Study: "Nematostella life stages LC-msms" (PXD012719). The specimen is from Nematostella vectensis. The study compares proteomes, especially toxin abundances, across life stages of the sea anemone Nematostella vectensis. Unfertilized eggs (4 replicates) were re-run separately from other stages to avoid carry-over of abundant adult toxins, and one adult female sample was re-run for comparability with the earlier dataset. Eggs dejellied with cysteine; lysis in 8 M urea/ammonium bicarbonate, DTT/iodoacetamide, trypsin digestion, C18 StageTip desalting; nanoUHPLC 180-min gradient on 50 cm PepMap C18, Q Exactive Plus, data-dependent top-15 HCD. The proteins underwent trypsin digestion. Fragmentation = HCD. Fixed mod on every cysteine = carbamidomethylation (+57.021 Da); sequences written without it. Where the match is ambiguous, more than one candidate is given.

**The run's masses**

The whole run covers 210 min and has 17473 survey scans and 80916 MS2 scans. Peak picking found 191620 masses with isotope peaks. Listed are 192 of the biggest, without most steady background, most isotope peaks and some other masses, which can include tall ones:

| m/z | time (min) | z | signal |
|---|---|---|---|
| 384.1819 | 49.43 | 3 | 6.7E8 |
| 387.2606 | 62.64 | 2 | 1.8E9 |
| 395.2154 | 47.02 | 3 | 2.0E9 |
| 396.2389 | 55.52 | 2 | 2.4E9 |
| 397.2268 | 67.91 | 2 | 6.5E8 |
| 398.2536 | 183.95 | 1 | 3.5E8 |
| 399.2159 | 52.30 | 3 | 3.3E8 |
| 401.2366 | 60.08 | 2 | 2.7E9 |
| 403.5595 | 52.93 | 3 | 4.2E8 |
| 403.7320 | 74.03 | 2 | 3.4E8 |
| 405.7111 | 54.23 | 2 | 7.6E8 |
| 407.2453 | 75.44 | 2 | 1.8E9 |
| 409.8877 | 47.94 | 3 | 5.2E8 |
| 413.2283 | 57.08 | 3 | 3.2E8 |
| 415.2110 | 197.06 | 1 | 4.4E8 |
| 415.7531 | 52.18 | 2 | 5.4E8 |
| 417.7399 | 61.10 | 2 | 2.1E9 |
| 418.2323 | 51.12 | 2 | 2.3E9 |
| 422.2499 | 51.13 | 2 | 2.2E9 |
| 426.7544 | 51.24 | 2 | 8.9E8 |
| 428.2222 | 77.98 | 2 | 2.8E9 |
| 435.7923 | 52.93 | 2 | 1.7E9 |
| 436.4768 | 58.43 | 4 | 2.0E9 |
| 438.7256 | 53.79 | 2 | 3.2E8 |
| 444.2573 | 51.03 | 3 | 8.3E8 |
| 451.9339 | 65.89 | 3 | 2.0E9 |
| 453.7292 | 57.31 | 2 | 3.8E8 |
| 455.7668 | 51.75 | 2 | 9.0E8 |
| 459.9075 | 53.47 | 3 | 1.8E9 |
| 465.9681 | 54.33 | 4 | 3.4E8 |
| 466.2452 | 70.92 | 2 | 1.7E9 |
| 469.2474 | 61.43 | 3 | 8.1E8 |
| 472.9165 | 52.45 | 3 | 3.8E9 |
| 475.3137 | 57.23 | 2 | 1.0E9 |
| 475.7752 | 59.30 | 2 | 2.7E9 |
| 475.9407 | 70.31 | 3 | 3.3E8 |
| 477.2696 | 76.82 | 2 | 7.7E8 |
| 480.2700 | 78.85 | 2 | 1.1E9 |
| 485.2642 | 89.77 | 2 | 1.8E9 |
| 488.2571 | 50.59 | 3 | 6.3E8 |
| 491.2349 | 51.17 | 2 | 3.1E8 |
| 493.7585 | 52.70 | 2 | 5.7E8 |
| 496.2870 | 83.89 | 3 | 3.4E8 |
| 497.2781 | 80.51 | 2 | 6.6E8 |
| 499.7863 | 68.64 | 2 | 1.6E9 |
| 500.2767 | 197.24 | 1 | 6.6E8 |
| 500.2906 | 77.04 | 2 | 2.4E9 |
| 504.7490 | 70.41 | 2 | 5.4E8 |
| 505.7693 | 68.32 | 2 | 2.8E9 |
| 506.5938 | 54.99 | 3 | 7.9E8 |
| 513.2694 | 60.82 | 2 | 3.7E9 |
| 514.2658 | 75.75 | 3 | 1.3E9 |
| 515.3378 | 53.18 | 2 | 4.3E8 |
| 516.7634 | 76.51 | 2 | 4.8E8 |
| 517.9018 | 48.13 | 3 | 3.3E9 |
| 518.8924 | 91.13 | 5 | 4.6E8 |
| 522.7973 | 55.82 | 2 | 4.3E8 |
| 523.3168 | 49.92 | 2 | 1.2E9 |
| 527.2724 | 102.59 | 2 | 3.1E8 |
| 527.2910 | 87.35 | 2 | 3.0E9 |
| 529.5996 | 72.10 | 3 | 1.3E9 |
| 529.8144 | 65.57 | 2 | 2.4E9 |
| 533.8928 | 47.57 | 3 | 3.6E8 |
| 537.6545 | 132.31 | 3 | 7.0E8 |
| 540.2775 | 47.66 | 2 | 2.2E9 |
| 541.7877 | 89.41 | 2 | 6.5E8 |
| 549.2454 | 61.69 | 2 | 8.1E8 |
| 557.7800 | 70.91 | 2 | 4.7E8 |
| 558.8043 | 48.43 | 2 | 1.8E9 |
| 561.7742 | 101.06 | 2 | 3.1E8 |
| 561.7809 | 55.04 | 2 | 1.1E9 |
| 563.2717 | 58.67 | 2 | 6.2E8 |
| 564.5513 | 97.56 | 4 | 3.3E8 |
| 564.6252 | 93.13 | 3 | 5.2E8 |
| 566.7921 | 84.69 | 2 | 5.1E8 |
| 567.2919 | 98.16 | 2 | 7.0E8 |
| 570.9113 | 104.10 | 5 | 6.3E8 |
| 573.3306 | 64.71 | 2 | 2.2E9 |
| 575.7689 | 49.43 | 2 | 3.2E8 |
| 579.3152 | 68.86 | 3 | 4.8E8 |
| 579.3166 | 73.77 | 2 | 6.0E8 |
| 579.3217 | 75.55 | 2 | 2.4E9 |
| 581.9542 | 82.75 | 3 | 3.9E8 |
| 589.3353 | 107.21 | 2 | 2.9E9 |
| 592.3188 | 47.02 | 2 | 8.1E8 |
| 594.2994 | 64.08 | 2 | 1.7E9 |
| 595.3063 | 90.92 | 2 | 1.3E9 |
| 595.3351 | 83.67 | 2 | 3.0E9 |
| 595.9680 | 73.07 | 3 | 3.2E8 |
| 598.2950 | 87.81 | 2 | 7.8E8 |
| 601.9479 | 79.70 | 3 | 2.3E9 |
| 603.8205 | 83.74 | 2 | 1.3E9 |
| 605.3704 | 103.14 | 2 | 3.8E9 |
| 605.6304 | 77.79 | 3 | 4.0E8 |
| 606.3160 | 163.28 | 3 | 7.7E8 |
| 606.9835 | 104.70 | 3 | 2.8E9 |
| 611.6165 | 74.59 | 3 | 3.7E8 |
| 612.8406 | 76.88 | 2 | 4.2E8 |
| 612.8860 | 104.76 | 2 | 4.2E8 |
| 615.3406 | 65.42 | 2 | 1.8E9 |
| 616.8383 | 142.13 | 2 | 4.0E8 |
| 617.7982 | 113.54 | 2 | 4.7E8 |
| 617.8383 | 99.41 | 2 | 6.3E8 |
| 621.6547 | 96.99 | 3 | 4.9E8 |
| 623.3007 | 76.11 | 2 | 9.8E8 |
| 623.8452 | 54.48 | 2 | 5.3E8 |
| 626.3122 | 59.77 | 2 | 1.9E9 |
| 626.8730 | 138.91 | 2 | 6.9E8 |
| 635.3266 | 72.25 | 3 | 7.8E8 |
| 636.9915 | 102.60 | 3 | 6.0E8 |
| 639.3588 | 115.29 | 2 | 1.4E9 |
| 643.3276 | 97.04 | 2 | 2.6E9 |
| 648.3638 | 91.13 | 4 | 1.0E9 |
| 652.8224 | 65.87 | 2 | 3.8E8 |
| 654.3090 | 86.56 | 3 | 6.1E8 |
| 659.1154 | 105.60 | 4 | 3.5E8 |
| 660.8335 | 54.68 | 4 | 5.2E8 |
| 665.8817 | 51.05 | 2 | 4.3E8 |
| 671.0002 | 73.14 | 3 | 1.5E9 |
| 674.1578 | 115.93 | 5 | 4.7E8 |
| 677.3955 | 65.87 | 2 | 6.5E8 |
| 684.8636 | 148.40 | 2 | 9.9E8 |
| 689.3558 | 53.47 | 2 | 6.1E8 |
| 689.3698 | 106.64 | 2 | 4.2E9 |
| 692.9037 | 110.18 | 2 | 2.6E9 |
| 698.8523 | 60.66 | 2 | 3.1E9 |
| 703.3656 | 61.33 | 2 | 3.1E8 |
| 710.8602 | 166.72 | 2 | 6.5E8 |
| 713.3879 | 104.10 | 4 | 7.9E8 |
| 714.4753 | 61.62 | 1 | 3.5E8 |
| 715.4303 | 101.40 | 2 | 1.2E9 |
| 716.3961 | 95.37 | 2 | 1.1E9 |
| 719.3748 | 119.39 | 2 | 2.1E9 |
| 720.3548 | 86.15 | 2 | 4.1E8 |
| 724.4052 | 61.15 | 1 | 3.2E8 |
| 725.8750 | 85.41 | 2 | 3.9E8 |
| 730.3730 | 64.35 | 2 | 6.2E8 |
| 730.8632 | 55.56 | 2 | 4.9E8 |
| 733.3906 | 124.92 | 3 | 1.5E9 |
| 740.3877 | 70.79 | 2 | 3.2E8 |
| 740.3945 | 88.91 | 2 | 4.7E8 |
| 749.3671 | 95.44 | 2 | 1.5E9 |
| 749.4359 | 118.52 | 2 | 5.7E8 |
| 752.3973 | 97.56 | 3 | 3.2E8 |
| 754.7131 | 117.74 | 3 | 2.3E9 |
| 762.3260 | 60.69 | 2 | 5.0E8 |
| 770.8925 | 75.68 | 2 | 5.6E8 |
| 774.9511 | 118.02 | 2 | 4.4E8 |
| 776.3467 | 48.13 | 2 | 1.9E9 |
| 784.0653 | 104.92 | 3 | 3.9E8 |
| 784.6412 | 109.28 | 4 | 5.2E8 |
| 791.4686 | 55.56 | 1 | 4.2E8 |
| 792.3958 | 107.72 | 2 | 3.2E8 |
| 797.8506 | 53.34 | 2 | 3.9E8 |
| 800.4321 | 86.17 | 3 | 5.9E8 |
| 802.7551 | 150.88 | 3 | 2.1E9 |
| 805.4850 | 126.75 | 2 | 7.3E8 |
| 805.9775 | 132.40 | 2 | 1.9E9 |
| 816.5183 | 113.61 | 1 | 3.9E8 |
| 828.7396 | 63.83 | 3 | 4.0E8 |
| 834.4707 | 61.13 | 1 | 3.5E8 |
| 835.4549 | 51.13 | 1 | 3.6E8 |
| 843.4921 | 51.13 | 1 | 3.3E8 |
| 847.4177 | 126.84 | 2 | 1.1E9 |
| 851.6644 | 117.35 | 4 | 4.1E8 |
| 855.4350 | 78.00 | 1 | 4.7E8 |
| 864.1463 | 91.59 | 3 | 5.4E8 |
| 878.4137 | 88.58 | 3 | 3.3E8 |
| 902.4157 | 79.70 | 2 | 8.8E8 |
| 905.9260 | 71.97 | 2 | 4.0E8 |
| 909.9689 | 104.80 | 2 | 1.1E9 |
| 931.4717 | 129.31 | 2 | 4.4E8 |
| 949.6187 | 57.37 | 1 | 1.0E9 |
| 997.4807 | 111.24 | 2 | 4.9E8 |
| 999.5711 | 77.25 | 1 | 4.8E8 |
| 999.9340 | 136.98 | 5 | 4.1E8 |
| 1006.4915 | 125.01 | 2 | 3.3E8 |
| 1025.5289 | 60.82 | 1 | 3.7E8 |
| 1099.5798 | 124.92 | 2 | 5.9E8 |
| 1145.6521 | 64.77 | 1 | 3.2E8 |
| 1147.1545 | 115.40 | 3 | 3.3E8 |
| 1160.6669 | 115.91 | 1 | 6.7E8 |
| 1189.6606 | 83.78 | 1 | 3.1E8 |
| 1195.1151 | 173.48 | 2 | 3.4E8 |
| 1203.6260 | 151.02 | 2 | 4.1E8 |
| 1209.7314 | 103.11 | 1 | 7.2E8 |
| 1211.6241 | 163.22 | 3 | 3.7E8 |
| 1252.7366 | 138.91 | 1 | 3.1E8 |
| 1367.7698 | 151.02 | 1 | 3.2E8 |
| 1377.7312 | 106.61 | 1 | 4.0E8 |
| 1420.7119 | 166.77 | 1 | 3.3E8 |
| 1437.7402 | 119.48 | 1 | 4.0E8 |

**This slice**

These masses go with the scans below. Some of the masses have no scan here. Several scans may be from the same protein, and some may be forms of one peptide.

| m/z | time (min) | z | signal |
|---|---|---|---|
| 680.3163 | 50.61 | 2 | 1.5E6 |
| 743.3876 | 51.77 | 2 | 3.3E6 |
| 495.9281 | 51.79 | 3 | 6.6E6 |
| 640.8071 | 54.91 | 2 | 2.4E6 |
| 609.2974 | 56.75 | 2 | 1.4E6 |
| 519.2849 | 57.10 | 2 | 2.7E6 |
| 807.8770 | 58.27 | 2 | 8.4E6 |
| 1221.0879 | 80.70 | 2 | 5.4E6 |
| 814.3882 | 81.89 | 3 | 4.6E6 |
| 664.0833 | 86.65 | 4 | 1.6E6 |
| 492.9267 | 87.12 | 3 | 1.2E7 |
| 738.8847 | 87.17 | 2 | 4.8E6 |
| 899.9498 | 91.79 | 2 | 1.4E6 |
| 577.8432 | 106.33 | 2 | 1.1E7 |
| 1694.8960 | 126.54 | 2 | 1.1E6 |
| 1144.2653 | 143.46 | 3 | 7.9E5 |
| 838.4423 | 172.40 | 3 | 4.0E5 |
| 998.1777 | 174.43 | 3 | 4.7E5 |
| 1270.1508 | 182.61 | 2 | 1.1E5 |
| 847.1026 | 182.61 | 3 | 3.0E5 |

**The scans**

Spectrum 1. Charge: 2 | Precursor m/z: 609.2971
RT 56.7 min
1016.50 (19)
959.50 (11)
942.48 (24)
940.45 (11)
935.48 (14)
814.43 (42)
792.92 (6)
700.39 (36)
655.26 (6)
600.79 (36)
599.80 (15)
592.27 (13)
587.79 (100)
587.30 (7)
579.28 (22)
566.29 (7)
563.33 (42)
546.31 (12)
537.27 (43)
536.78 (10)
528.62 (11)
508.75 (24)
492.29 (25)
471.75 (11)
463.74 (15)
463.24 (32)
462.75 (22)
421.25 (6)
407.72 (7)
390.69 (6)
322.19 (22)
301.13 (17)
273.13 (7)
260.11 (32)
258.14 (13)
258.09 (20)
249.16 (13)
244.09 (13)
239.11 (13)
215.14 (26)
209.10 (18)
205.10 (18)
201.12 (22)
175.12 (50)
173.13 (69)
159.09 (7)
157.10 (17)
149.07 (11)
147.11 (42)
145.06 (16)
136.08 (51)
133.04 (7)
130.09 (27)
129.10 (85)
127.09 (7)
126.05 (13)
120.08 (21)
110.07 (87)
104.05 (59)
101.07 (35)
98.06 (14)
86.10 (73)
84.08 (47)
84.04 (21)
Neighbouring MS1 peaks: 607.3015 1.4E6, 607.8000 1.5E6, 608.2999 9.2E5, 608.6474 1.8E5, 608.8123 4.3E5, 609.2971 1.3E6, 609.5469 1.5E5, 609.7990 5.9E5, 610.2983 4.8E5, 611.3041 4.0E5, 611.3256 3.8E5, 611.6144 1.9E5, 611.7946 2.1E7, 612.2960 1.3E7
Shortlist:
* [Carbamyl]-TMQNHAAVFR (confidence 0.90)
Source protein: succinate dehydrogenase (NEMVEDRAFT_v1g113343, A7SCJ3)
Peak labels:
ion	m/z
imm(Q-NH3)	84.04
imm(Q)	101.07
imm(M)	104.05
imm(H)	110.07
imm(F)	120.08
b1	145.06
y1	175.12
b2-H2O	258.09
y2	322.19
y7++	407.72
y3	421.25
y8-NH3++	463.24
y8++	471.75
y4	492.29
y9++	537.27
y5-NH3	546.31
y5	563.33
prec-NH3++	600.79
b5	655.26
y6	700.39
y7	814.43
y8	942.48

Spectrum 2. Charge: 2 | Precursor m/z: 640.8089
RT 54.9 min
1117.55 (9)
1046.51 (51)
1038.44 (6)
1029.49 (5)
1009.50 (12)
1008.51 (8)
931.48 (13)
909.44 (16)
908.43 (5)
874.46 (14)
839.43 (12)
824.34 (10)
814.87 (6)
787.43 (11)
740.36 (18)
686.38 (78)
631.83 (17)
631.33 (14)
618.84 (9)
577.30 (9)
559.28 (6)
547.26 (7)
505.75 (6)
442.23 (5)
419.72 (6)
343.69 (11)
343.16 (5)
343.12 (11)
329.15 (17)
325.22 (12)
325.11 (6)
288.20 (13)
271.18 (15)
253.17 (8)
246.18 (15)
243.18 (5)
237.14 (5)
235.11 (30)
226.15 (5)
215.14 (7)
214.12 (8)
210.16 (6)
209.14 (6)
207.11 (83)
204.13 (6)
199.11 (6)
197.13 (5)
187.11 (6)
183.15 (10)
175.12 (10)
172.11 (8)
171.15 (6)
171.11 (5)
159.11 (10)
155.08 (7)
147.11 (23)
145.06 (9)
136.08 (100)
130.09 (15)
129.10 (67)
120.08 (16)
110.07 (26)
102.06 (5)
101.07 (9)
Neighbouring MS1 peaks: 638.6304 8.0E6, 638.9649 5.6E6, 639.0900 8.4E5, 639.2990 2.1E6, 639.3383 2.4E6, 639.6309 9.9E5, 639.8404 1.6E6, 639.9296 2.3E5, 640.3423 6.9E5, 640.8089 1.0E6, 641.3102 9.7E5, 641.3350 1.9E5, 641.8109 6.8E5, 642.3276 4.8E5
Shortlist:
* YAN[Deamidated]GSTPTAELR (confidence 0.99)
Source protein: succinate dehydrogenase (NEMVEDRAFT_v1g113343, A7SCJ3)
Peak labels:
ion	m/z
imm(E)	102.06
imm(Y)	136.08
int. GS	145.06
int. TP-CO	171.11
y1	175.12
int. TP	199.11
a2	207.11
b2	235.11
y2-NH3	271.18
y2	288.20
int. GSTP	343.16
y6++	343.69
y11++	559.28
y6	686.38
y7	787.43
y8	874.46
y9	931.48
y10-NH3	1029.49
y10	1046.51
y11	1117.55

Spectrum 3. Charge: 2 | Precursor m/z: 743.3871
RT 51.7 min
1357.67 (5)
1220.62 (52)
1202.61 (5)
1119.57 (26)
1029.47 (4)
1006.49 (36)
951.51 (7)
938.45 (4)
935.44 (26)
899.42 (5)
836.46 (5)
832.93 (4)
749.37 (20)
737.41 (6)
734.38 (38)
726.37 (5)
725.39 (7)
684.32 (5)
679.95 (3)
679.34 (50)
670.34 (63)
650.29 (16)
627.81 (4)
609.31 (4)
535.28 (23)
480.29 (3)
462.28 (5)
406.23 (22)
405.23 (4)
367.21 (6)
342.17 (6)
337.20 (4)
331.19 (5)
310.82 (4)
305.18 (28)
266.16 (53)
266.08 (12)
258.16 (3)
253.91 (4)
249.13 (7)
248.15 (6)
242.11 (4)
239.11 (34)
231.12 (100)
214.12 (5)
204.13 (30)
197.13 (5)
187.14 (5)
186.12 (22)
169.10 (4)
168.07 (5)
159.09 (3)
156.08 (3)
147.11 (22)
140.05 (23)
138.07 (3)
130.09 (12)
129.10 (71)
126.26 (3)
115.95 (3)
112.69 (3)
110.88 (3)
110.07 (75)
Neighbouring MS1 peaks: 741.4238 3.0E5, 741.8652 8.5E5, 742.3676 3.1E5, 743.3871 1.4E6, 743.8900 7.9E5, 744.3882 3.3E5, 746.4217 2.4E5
Shortlist:
* KHTLAWVDETTGK (confidence 0.99)
Source protein: succinate dehydrogenase (NEMVEDRAFT_v1g113343, A7SCJ3)
Peak labels:
ion	m/z
imm(H)	110.07
y1-H2O	129.10
y1-NH3	130.09
y1	147.11
imm(W)	159.09
y2-H2O	186.12
y2	204.13
int. HT	239.11
b2-H2O	248.15
b2-NH3	249.13
b2	266.16
y3	305.18
b3	367.21
y4	406.23
b4-H2O	462.28
b4	480.29
y5	535.28
y6	650.29
b12++	670.34
y12++	679.34
prec-H2O++	734.38
b6	737.41
y7	749.37
b7	836.46
y8	935.44
b8	951.51
y9	1006.49
y10	1119.57
y11-H2O	1202.61
y11	1220.62
y12	1357.67

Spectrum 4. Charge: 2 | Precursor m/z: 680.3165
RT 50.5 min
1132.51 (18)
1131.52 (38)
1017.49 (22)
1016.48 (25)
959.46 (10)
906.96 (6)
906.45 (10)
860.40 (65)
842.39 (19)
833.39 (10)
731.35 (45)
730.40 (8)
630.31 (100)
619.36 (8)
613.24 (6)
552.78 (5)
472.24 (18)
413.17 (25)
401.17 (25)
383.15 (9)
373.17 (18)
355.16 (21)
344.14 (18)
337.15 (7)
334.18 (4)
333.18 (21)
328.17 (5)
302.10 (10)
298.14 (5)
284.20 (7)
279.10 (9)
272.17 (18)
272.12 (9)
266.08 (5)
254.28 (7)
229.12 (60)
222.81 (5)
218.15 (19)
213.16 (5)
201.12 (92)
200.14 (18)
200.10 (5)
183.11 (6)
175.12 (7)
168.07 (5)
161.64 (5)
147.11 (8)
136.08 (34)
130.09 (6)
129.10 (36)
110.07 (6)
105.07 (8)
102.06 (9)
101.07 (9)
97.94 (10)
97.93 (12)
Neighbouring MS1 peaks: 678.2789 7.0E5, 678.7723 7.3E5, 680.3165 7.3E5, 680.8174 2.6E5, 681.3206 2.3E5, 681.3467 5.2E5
Shortlist:
* VEN[Deamidated]GVETPAEDAK (confidence 0.99)
Source protein: Perilipin (NEMVEDRAFT_v1g237612, A7SZB9)
Peak labels:
ion	m/z
imm(E)	102.06
y1-H2O	129.10
y1-NH3	130.09
y1	147.11
y2-H2O	200.14
a2	201.12
y2	218.15
b2	229.12
int. N[Deamidated]GV	272.12
int. PAE	298.14
int. EN[Deamidated]G	302.10
y3	333.18
b3	344.14
a4	373.17
b4-H2O	383.15
b4	401.17
int. PAED	413.17
y6	630.31
y7	731.35
y8-H2O	842.39
y8	860.40
y9	959.46
y10	1016.48
y11	1131.52

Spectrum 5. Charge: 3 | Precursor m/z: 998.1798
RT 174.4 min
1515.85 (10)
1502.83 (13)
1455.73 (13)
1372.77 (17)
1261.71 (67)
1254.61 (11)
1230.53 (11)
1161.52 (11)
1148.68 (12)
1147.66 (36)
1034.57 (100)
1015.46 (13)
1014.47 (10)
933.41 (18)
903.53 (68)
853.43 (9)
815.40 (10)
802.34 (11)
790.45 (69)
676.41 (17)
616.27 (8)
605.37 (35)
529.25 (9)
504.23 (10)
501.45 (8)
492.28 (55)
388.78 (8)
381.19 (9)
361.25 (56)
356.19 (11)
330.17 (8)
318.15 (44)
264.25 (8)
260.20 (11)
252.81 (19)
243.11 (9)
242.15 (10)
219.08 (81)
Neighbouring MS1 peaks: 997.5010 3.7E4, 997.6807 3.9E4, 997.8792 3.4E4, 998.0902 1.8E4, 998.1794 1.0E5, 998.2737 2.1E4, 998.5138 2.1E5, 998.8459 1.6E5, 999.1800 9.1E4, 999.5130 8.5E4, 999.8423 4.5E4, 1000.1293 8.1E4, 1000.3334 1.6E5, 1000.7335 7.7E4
Shortlist:
* SMVWNSDLVESLELQNLMLNALMTIK (confidence 0.99)
Source protein: succinate dehydrogenase (NEMVEDRAFT_v1g113343, A7SCJ3)
Peak labels:
ion	m/z
b2	219.08
int. LQ	242.15
int. QN	243.11
y2	260.20
b3	318.15
int. ESL	330.17
int. LQN	356.19
y3	361.25
y4	492.28
b4	504.23
y5	605.37
y6	676.41
y7	790.45
y8	903.53
b8	933.41
b9-H2O	1014.47
b9-NH3	1015.46
y9	1034.57
y10	1147.66
b10	1161.52
b11-H2O	1230.53
y11	1261.71
y13	1502.83

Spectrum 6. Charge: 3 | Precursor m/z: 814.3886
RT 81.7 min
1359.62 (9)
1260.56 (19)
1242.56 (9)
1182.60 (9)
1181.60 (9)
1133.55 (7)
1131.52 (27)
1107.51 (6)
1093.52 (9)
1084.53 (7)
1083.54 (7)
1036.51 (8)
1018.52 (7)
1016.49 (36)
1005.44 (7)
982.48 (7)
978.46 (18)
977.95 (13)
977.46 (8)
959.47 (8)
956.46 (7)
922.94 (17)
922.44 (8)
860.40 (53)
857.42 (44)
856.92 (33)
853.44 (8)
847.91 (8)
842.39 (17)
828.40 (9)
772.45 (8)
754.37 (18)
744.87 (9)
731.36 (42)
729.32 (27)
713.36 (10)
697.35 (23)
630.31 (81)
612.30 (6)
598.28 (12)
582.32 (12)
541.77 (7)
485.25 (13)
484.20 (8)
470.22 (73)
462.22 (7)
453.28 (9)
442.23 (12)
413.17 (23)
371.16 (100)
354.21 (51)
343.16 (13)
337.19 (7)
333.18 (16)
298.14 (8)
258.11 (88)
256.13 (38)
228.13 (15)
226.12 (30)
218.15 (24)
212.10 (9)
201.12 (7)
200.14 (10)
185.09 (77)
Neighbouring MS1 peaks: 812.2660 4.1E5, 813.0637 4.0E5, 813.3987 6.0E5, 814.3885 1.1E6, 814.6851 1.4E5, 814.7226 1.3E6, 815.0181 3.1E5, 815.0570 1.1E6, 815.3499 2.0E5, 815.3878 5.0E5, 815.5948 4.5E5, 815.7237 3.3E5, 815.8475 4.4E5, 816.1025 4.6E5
Shortlist:
* [Carbamyl]-AAADVQMPQKVENGVETPAEDAK (confidence 0.20)
* AAADVQMPQK[Carbamyl]VENGVETPAEDAK (confidence 0.15)
The doubt is over which residue is modified.
Source protein: Perilipin (NEMVEDRAFT_v1g237612, A7SZB9), if the peptide is right
Peak labels, assuming the first:
ion	m/z
y2-H2O	200.14
y2-NH3	201.12
y2	218.15
int. AAD	258.11
int. PAE	298.14
y3	333.18
int. DVQ	343.16
int. PQK	354.21
int. PAED	413.17
int. PQKV	453.28
y4	462.22
int. PAEDA	484.20
int. PQKVE	582.32
y6-H2O	612.30
y6	630.31
y7	731.36
y8-H2O	842.39
y16-NH3++	847.91
y8	860.40
y9	959.47
y18-NH3++	977.46
y10	1016.49
b10	1083.54
y20-NH3++	1084.53
b11	1182.60
y12-NH3	1242.56

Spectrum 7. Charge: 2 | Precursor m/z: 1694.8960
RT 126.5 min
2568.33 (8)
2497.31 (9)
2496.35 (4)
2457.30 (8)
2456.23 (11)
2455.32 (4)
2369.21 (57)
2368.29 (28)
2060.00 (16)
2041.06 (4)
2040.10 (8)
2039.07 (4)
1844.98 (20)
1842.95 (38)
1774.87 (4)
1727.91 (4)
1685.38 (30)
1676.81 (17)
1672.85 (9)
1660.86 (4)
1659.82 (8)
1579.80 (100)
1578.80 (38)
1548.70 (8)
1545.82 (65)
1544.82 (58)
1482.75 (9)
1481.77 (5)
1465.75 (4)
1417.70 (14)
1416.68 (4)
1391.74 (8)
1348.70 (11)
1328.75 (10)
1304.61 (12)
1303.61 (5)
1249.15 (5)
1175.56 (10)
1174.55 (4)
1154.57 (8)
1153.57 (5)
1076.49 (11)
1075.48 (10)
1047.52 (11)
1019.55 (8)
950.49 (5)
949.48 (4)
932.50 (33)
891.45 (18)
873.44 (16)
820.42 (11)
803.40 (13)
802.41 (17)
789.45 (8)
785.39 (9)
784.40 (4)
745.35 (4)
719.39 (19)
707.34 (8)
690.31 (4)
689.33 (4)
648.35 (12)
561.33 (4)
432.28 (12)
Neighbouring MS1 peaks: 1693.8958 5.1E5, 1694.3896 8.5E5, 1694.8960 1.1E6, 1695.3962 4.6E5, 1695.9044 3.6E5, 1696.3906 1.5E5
Shortlist:
* ATNTAFTLAKPVIGEVN[Deamidated]DPVSTIDNVASETLAK selected as M+1 (confidence 0.90)
Source protein: Perilipin (NEMVEDRAFT_v1g237612, A7SZB9)
Peak labels:
ion	m/z
y4	432.28
y5	561.33
y6	648.35
b7-H2O	689.33
b7-NH3	690.31
b7	707.34
y7	719.39
b8-H2O	802.41
b8-NH3	803.40
b8	820.42
b9-H2O	873.44
b9	891.45
y9	932.50
b10	1019.55
y10	1047.52
y24++	1249.15
b13	1328.75
y13	1348.70
y27++	1391.74
y15	1544.82
y15 isotope	1545.82
y16	1659.82
prec-H2O++	1685.38
y17	1774.87
b20	2040.10
y20	2060.00
y23	2369.21
b24	2456.23
y24	2497.31
y25	2568.33

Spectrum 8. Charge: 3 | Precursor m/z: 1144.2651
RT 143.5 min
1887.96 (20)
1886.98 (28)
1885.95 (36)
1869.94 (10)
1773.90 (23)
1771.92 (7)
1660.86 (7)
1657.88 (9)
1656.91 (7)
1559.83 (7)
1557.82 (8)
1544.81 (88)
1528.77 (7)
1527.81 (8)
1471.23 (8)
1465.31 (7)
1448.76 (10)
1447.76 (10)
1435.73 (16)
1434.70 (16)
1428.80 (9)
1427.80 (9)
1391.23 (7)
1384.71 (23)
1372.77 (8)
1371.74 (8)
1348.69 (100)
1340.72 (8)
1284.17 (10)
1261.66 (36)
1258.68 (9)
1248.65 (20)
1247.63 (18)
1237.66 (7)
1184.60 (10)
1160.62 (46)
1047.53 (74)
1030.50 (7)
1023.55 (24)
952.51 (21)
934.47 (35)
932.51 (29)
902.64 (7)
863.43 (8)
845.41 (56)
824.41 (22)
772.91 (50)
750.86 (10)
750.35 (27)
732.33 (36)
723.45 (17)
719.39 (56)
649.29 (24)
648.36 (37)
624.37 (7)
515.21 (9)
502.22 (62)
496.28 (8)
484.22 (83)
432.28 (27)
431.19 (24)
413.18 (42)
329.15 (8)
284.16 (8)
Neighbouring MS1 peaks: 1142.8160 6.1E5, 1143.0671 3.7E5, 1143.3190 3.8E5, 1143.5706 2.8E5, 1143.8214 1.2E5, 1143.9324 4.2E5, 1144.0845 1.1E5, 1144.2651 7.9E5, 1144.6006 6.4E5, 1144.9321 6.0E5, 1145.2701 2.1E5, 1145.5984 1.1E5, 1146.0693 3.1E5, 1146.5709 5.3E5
Shortlist: no peptide assigned

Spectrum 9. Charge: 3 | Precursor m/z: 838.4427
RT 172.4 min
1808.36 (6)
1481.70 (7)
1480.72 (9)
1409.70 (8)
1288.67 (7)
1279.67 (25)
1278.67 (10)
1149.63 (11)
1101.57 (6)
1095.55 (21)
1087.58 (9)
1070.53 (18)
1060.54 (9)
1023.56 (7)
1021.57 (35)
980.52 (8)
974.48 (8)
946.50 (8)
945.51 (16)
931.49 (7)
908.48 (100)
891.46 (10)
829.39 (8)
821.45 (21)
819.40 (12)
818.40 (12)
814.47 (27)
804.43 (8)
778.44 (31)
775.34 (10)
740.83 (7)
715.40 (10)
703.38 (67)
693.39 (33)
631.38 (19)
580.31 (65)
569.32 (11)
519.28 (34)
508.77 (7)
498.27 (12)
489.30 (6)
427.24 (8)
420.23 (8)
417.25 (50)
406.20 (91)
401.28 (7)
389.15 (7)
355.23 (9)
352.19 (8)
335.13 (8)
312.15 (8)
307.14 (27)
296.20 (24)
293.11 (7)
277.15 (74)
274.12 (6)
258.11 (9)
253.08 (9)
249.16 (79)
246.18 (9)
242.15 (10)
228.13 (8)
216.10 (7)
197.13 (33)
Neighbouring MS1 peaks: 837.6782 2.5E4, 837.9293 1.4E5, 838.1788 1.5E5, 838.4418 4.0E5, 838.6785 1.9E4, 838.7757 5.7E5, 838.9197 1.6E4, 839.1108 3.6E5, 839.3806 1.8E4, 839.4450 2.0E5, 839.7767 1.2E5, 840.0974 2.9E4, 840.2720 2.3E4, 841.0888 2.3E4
Shortlist:
* LYELPVVMAAM[Oxidation]EQLSQIYGNVK selected as M+1 (confidence 0.90)
Source protein: Perilipin (NEMVEDRAFT_v1g237612, A7SZB9)
Peak labels:
ion	m/z
int. PV	197.13
int. SQ	216.10
int. QL	242.15
y2	246.18
a2	249.16
int. EQ	258.11
int. MAA	274.12
b2	277.15
int. YE	293.11
int. PVV	296.20
int. YGN	335.13
b3	406.20
y4	417.25
int. PVVM	427.24
int. PVVMA	498.27
b4	519.28
int. PVVMAA	569.32
y5	580.31
y6	693.39
b6	715.40
y7-NH3	804.43
b7	814.47
y7	821.45
y8-NH3	891.46
y8	908.48
b8	945.51
y9	1021.57
b10	1087.58
y10	1149.63
y11	1278.67
y11 isotope	1279.67

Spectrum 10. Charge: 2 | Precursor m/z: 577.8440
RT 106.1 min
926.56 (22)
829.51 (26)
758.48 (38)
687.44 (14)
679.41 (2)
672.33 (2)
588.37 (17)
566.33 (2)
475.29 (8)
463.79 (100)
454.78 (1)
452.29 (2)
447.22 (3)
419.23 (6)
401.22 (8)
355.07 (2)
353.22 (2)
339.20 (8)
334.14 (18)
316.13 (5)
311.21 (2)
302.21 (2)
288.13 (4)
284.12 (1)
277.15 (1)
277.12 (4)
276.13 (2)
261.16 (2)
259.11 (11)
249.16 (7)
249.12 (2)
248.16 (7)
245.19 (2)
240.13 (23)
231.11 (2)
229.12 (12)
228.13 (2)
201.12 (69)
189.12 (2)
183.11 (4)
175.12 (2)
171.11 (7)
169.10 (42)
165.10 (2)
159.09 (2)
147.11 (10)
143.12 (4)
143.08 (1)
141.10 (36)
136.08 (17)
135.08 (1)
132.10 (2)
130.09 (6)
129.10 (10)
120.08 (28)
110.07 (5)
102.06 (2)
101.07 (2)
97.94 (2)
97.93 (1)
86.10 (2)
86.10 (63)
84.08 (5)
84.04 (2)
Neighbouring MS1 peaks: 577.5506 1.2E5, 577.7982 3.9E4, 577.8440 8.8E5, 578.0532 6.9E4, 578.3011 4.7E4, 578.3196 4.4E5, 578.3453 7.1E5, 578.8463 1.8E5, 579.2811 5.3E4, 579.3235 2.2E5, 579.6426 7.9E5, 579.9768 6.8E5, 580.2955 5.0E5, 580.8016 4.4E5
Shortlist:
* DLPAAVLNLTK (confidence 0.99)
Source protein: Perilipin (NEMVEDRAFT_v1g237612, A7SZB9)
Peak labels:
ion	m/z
imm(K-NH3)	84.08
imm(L/I)	86.10
y1-H2O	129.10
y1-NH3	130.09
int. PA-CO	141.10
int. AA	143.08
int. AV-CO	143.12
y1	147.11
int. PA	169.10
int. AV	171.11
a2	201.12
int. LN	228.13
b2	229.12
int. PAA	240.13
y2	248.16
int. PAAV	339.20
int. LPAA	353.22
int. PAAVL	452.29
y9-H2O++	454.78
y9++	463.79
y4	475.29
int. PAAVLN	566.33
y5	588.37
y6	687.44
y7	758.48
y8	829.51
y9	926.56

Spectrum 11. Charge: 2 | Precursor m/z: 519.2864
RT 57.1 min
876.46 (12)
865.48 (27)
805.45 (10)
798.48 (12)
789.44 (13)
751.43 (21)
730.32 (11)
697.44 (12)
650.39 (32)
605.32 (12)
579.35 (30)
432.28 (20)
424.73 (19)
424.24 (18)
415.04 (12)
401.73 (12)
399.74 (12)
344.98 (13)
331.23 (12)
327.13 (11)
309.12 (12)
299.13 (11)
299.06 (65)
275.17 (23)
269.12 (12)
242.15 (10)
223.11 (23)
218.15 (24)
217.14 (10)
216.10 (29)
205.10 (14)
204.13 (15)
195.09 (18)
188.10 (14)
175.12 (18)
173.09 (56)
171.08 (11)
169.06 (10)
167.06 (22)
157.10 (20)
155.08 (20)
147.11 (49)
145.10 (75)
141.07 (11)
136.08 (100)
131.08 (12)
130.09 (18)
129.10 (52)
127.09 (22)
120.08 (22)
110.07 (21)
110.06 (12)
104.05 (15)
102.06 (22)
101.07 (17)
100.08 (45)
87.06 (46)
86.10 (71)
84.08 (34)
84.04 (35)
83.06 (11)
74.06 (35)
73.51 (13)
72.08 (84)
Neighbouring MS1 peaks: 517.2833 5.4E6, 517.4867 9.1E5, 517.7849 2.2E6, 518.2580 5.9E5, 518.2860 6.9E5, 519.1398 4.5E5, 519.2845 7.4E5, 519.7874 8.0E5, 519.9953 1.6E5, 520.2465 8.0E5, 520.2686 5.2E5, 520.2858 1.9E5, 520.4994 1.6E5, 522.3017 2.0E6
Shortlist:
* ATNTAFTLAK (confidence 0.99)
Source protein: Perilipin (NEMVEDRAFT_v1g237612, A7SZB9)
Peak labels:
ion	m/z
imm(T)	74.06
imm(K-NH3)	84.08
imm(L/I)	86.10
imm(N)	87.06
imm(F)	120.08
y1-H2O	129.10
y1-NH3	130.09
a2	145.10
y1	147.11
b2-H2O	155.08
b2	173.09
y2	218.15
b3-H2O	269.12
y3	331.23
y8-H2O++	424.24
y8-NH3++	424.73
y4	432.28
y5	579.35
y6	650.39
y7	751.43
y8	865.48

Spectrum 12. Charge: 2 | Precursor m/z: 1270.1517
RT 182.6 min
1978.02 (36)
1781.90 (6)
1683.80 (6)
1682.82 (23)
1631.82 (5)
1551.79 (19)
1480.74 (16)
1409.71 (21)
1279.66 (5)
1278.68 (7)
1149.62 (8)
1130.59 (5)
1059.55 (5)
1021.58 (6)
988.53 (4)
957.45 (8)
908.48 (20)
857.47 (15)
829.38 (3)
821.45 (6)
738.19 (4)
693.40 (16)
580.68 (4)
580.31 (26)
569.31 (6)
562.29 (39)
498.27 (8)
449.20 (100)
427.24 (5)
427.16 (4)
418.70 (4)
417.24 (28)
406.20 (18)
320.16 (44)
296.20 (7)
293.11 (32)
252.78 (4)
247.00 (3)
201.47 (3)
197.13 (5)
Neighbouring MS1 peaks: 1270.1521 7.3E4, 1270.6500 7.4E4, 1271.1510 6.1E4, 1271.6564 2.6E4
Shortlist:
* [Carbamyl]-LYELPVVMAAMEQLSQIYGNVK (confidence 0.90)
Source protein: Perilipin (NEMVEDRAFT_v1g237612, A7SZB9)
Peak labels:
ion	m/z
int. PV	197.13
int. YE	293.11
int. PVV	296.20
b2	320.16
int. YEL	406.20
y4	417.24
int. PVVM	427.24
b3	449.20
int. PVVMA	498.27
b4	562.29
int. PVVMAA	569.31
y5	580.31
y6	693.40
y7	821.45
b7	857.47
y8	908.48
b8	988.53
y9	1021.58
b9	1059.55
b10	1130.59
y10	1149.62
y11	1278.68
y12	1409.71
y13	1480.74
y14	1551.79
b14	1631.82
y15	1682.82
y16	1781.90
y18	1978.02

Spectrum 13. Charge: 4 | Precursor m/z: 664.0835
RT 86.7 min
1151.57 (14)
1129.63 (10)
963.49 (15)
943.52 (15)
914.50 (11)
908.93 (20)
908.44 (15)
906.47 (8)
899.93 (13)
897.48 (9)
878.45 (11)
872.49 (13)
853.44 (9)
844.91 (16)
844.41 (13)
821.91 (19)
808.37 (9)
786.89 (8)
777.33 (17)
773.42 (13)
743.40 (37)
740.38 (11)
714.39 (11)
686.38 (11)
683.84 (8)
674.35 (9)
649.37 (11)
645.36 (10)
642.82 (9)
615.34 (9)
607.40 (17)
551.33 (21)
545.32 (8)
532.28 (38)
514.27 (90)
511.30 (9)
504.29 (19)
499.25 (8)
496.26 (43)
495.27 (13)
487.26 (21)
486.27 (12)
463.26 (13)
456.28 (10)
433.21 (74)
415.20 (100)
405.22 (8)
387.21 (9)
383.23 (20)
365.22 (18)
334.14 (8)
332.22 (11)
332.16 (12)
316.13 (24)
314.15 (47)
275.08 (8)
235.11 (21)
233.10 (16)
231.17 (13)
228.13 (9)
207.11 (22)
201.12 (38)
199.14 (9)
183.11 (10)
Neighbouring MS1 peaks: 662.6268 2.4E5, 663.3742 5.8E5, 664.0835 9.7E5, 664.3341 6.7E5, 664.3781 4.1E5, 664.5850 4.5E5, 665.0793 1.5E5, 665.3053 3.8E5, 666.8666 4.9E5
Shortlist: no peptide assigned

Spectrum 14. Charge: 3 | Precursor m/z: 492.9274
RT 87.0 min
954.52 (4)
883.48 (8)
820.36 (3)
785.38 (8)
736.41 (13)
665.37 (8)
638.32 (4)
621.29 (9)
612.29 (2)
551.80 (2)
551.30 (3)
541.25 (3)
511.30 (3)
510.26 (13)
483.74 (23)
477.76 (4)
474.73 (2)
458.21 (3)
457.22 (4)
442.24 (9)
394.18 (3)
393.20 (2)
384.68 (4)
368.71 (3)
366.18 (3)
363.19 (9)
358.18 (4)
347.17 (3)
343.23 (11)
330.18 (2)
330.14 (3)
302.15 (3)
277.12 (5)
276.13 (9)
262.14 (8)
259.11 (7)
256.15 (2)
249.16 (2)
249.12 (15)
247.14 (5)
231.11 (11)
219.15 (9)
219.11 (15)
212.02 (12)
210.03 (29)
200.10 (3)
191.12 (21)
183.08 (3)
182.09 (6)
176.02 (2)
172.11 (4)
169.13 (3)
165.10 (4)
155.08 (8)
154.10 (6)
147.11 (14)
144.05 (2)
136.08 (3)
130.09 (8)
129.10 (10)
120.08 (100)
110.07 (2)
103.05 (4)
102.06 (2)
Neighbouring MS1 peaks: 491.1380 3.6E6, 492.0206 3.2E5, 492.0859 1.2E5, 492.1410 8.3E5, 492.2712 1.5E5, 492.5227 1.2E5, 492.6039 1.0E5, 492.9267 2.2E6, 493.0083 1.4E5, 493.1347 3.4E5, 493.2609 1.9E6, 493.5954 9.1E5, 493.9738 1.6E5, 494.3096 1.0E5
Shortlist:
* EFVFAFANAHPVK (confidence 0.99)
Source protein: Perilipin (NEMVEDRAFT_v1g237612, A7SZB9)
Peak labels:
ion	m/z
a1	102.06
imm(H)	110.07
imm(F)	120.08
y1-H2O	129.10
y1-NH3	130.09
y1	147.11
int. FA-CO	191.12
int. FA	219.11
int. FV-CO	219.15
int. FV	247.14
a2	249.12
b2-H2O	259.11
b2	277.12
y3	343.23
b3-H2O	358.18
y7++	368.71
int. ANAH	394.18
y8++	442.24
y9++	477.76
y6	665.37
y7	736.41
y8	883.48
y9	954.52

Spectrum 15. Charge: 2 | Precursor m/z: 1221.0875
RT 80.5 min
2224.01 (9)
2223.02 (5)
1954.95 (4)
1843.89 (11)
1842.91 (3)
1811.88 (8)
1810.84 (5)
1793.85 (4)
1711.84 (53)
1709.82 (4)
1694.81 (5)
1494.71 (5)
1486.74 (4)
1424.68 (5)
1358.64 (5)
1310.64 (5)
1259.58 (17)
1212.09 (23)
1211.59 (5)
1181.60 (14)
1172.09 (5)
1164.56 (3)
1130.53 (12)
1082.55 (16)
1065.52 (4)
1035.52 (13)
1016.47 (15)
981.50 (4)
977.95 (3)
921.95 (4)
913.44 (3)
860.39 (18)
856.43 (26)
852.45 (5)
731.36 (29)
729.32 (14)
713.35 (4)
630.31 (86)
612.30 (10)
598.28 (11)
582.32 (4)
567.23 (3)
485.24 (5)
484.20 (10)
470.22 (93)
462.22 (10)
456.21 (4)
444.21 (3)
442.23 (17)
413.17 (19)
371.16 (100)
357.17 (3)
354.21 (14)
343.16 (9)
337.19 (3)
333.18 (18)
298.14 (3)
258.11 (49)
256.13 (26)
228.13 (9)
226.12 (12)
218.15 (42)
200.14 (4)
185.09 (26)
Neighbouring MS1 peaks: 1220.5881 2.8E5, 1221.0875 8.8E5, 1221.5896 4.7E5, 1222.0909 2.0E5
Relative to scan 4, the neutral mass is about 1081.54 Da heavier. The peaks in common include scan 4's y2, y3, y6, y7, y8 and y10.
Shortlist:
* [Carbamyl]-AAADVQMPQKVENGVETPAEDAK (confidence 0.60)
Source protein: Perilipin (NEMVEDRAFT_v1g237612, A7SZB9), if the peptide is right
Peak labels:
ion	m/z
y2-H2O	200.14
y2	218.15
int. PQ	226.12
int. VQ	228.13
int. AAD	258.11
int. PAE	298.14
y3	333.18
int. DVQ	343.16
int. PQK	354.21
int. AADV	357.17
int. PAED	413.17
y4-H2O	444.21
y4	462.22
int. PAEDA	484.20
int. PQKVE	582.32
y6-H2O	612.30
y6	630.31
b13++	713.35
y7	731.36
y16++	856.43
y8	860.39
y17-NH3++	913.44
y17++	921.95
y10	1016.47
y19++	1035.52
b10-H2O	1065.52
y11	1130.53
b11-H2O	1164.56
prec-H2O++	1212.09
y12	1259.58
y13	1358.64
y14	1486.74
y16-NH3	1694.81
y16	1711.84
b17-H2O	1793.85
b17	1811.88
y17	1842.91
b21	2224.01

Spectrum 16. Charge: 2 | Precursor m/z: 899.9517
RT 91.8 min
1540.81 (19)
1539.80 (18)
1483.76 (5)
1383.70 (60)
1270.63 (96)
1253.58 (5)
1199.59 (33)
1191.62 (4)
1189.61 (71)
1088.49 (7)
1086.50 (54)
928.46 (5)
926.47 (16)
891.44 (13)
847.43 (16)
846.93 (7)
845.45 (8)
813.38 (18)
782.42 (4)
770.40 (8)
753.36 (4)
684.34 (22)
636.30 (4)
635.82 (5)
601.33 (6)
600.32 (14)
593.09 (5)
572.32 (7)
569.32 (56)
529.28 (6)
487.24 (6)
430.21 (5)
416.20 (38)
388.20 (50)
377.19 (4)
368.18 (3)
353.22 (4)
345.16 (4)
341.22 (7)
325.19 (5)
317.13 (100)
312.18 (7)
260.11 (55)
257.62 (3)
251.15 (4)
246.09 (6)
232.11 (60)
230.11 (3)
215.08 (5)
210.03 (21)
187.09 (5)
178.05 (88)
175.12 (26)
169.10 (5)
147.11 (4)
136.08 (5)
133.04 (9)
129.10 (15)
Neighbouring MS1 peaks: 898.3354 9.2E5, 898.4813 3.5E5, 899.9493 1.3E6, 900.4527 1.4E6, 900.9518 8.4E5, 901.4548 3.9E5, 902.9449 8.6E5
Shortlist:
* CVGVIALCLEDGSLHR (confidence 0.99)
Source protein: succinate dehydrogenase (NEMVEDRAFT_v1g113343, A7SCJ3)
Peak labels:
ion	m/z
a1	133.04
y1	175.12
a2	232.11
int. LH	251.15
b2	260.11
y2	312.18
b3	317.13
int. GVIA	341.22
int. ALC	345.16
a4	388.20
b4	416.20
b5	529.28
y5	569.32
a6	572.32
b6	600.32
y11++	635.82
y6	684.34
y14++	770.40
y7	813.38
prec-NH3++	891.44
y8	926.47
y9	1086.50
y10	1199.59
y11-NH3	1253.58
y11	1270.63
y12	1383.70
y14	1539.80
y14 isotope	1540.81

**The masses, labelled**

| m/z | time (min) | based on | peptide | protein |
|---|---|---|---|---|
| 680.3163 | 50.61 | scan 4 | VEN[Deamidated]GVETPAEDAK | Perilipin (A7SZB9) |
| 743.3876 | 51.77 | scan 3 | KHTLAWVDETTGK | succinate dehydrogenase (A7SCJ3) |
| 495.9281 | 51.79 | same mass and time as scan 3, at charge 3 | KHTLAWVDETTGK | succinate dehydrogenase (A7SCJ3) |
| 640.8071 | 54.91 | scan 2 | YAN[Deamidated]GSTPTAELR | succinate dehydrogenase (A7SCJ3) |
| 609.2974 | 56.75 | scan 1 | [Carbamyl]-TMQNHAAVFR | succinate dehydrogenase (A7SCJ3) |
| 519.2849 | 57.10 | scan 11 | ATNTAFTLAK | Perilipin (A7SZB9) |
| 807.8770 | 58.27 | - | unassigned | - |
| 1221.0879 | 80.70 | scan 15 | [Carbamyl]-AAADVQMPQKVENGVETPAEDAK (uncertain) | Perilipin (A7SZB9), if the peptide is right |
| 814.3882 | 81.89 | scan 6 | [Carbamyl]-AAADVQMPQKVENGVETPAEDAK (only a guess) | Perilipin (A7SZB9), if the peptide is right |
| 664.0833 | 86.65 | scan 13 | unassigned | - |
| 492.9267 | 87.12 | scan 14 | EFVFAFANAHPVK | Perilipin (A7SZB9) |
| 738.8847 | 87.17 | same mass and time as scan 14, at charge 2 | EFVFAFANAHPVK | Perilipin (A7SZB9) |
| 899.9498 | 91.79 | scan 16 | CVGVIALCLEDGSLHR | succinate dehydrogenase (A7SCJ3) |
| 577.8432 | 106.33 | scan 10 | DLPAAVLNLTK | Perilipin (A7SZB9) |
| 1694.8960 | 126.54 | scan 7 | ATNTAFTLAKPVIGEVN[Deamidated]DPVSTIDNVASETLAK selected as M+1 | Perilipin (A7SZB9) |
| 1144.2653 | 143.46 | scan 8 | unassigned | - |
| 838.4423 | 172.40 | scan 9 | LYELPVVMAAM[Oxidation]EQLSQIYGNVK selected as M+1 | Perilipin (A7SZB9) |
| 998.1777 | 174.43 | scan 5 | SMVWNSDLVESLELQNLMLNALMTIK | succinate dehydrogenase (A7SCJ3) |
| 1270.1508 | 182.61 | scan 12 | [Carbamyl]-LYELPVVMAAMEQLSQIYGNVK | Perilipin (A7SZB9) |
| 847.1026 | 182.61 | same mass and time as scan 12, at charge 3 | [Carbamyl]-LYELPVVMAAMEQLSQIYGNVK | Perilipin (A7SZB9) |

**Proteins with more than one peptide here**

- Scans 1, 2, 3, 5 and 16: 5 peptides of succinate dehydrogenase (NEMVEDRAFT_v1g113343, A7SCJ3). These scans cover residues 205-220, 482-493, 499-508, 536-561 and 605-617 of its 645 residues.
- Scans 4, 7, 9, 10, 11, 12 and 14: 6 peptides of Perilipin (NEMVEDRAFT_v1g237612, A7SZB9). These scans cover residues 12-24, 30-51, 82-114 and 277-300 of its 369 residues. Scans 6 and 15 may belong here too.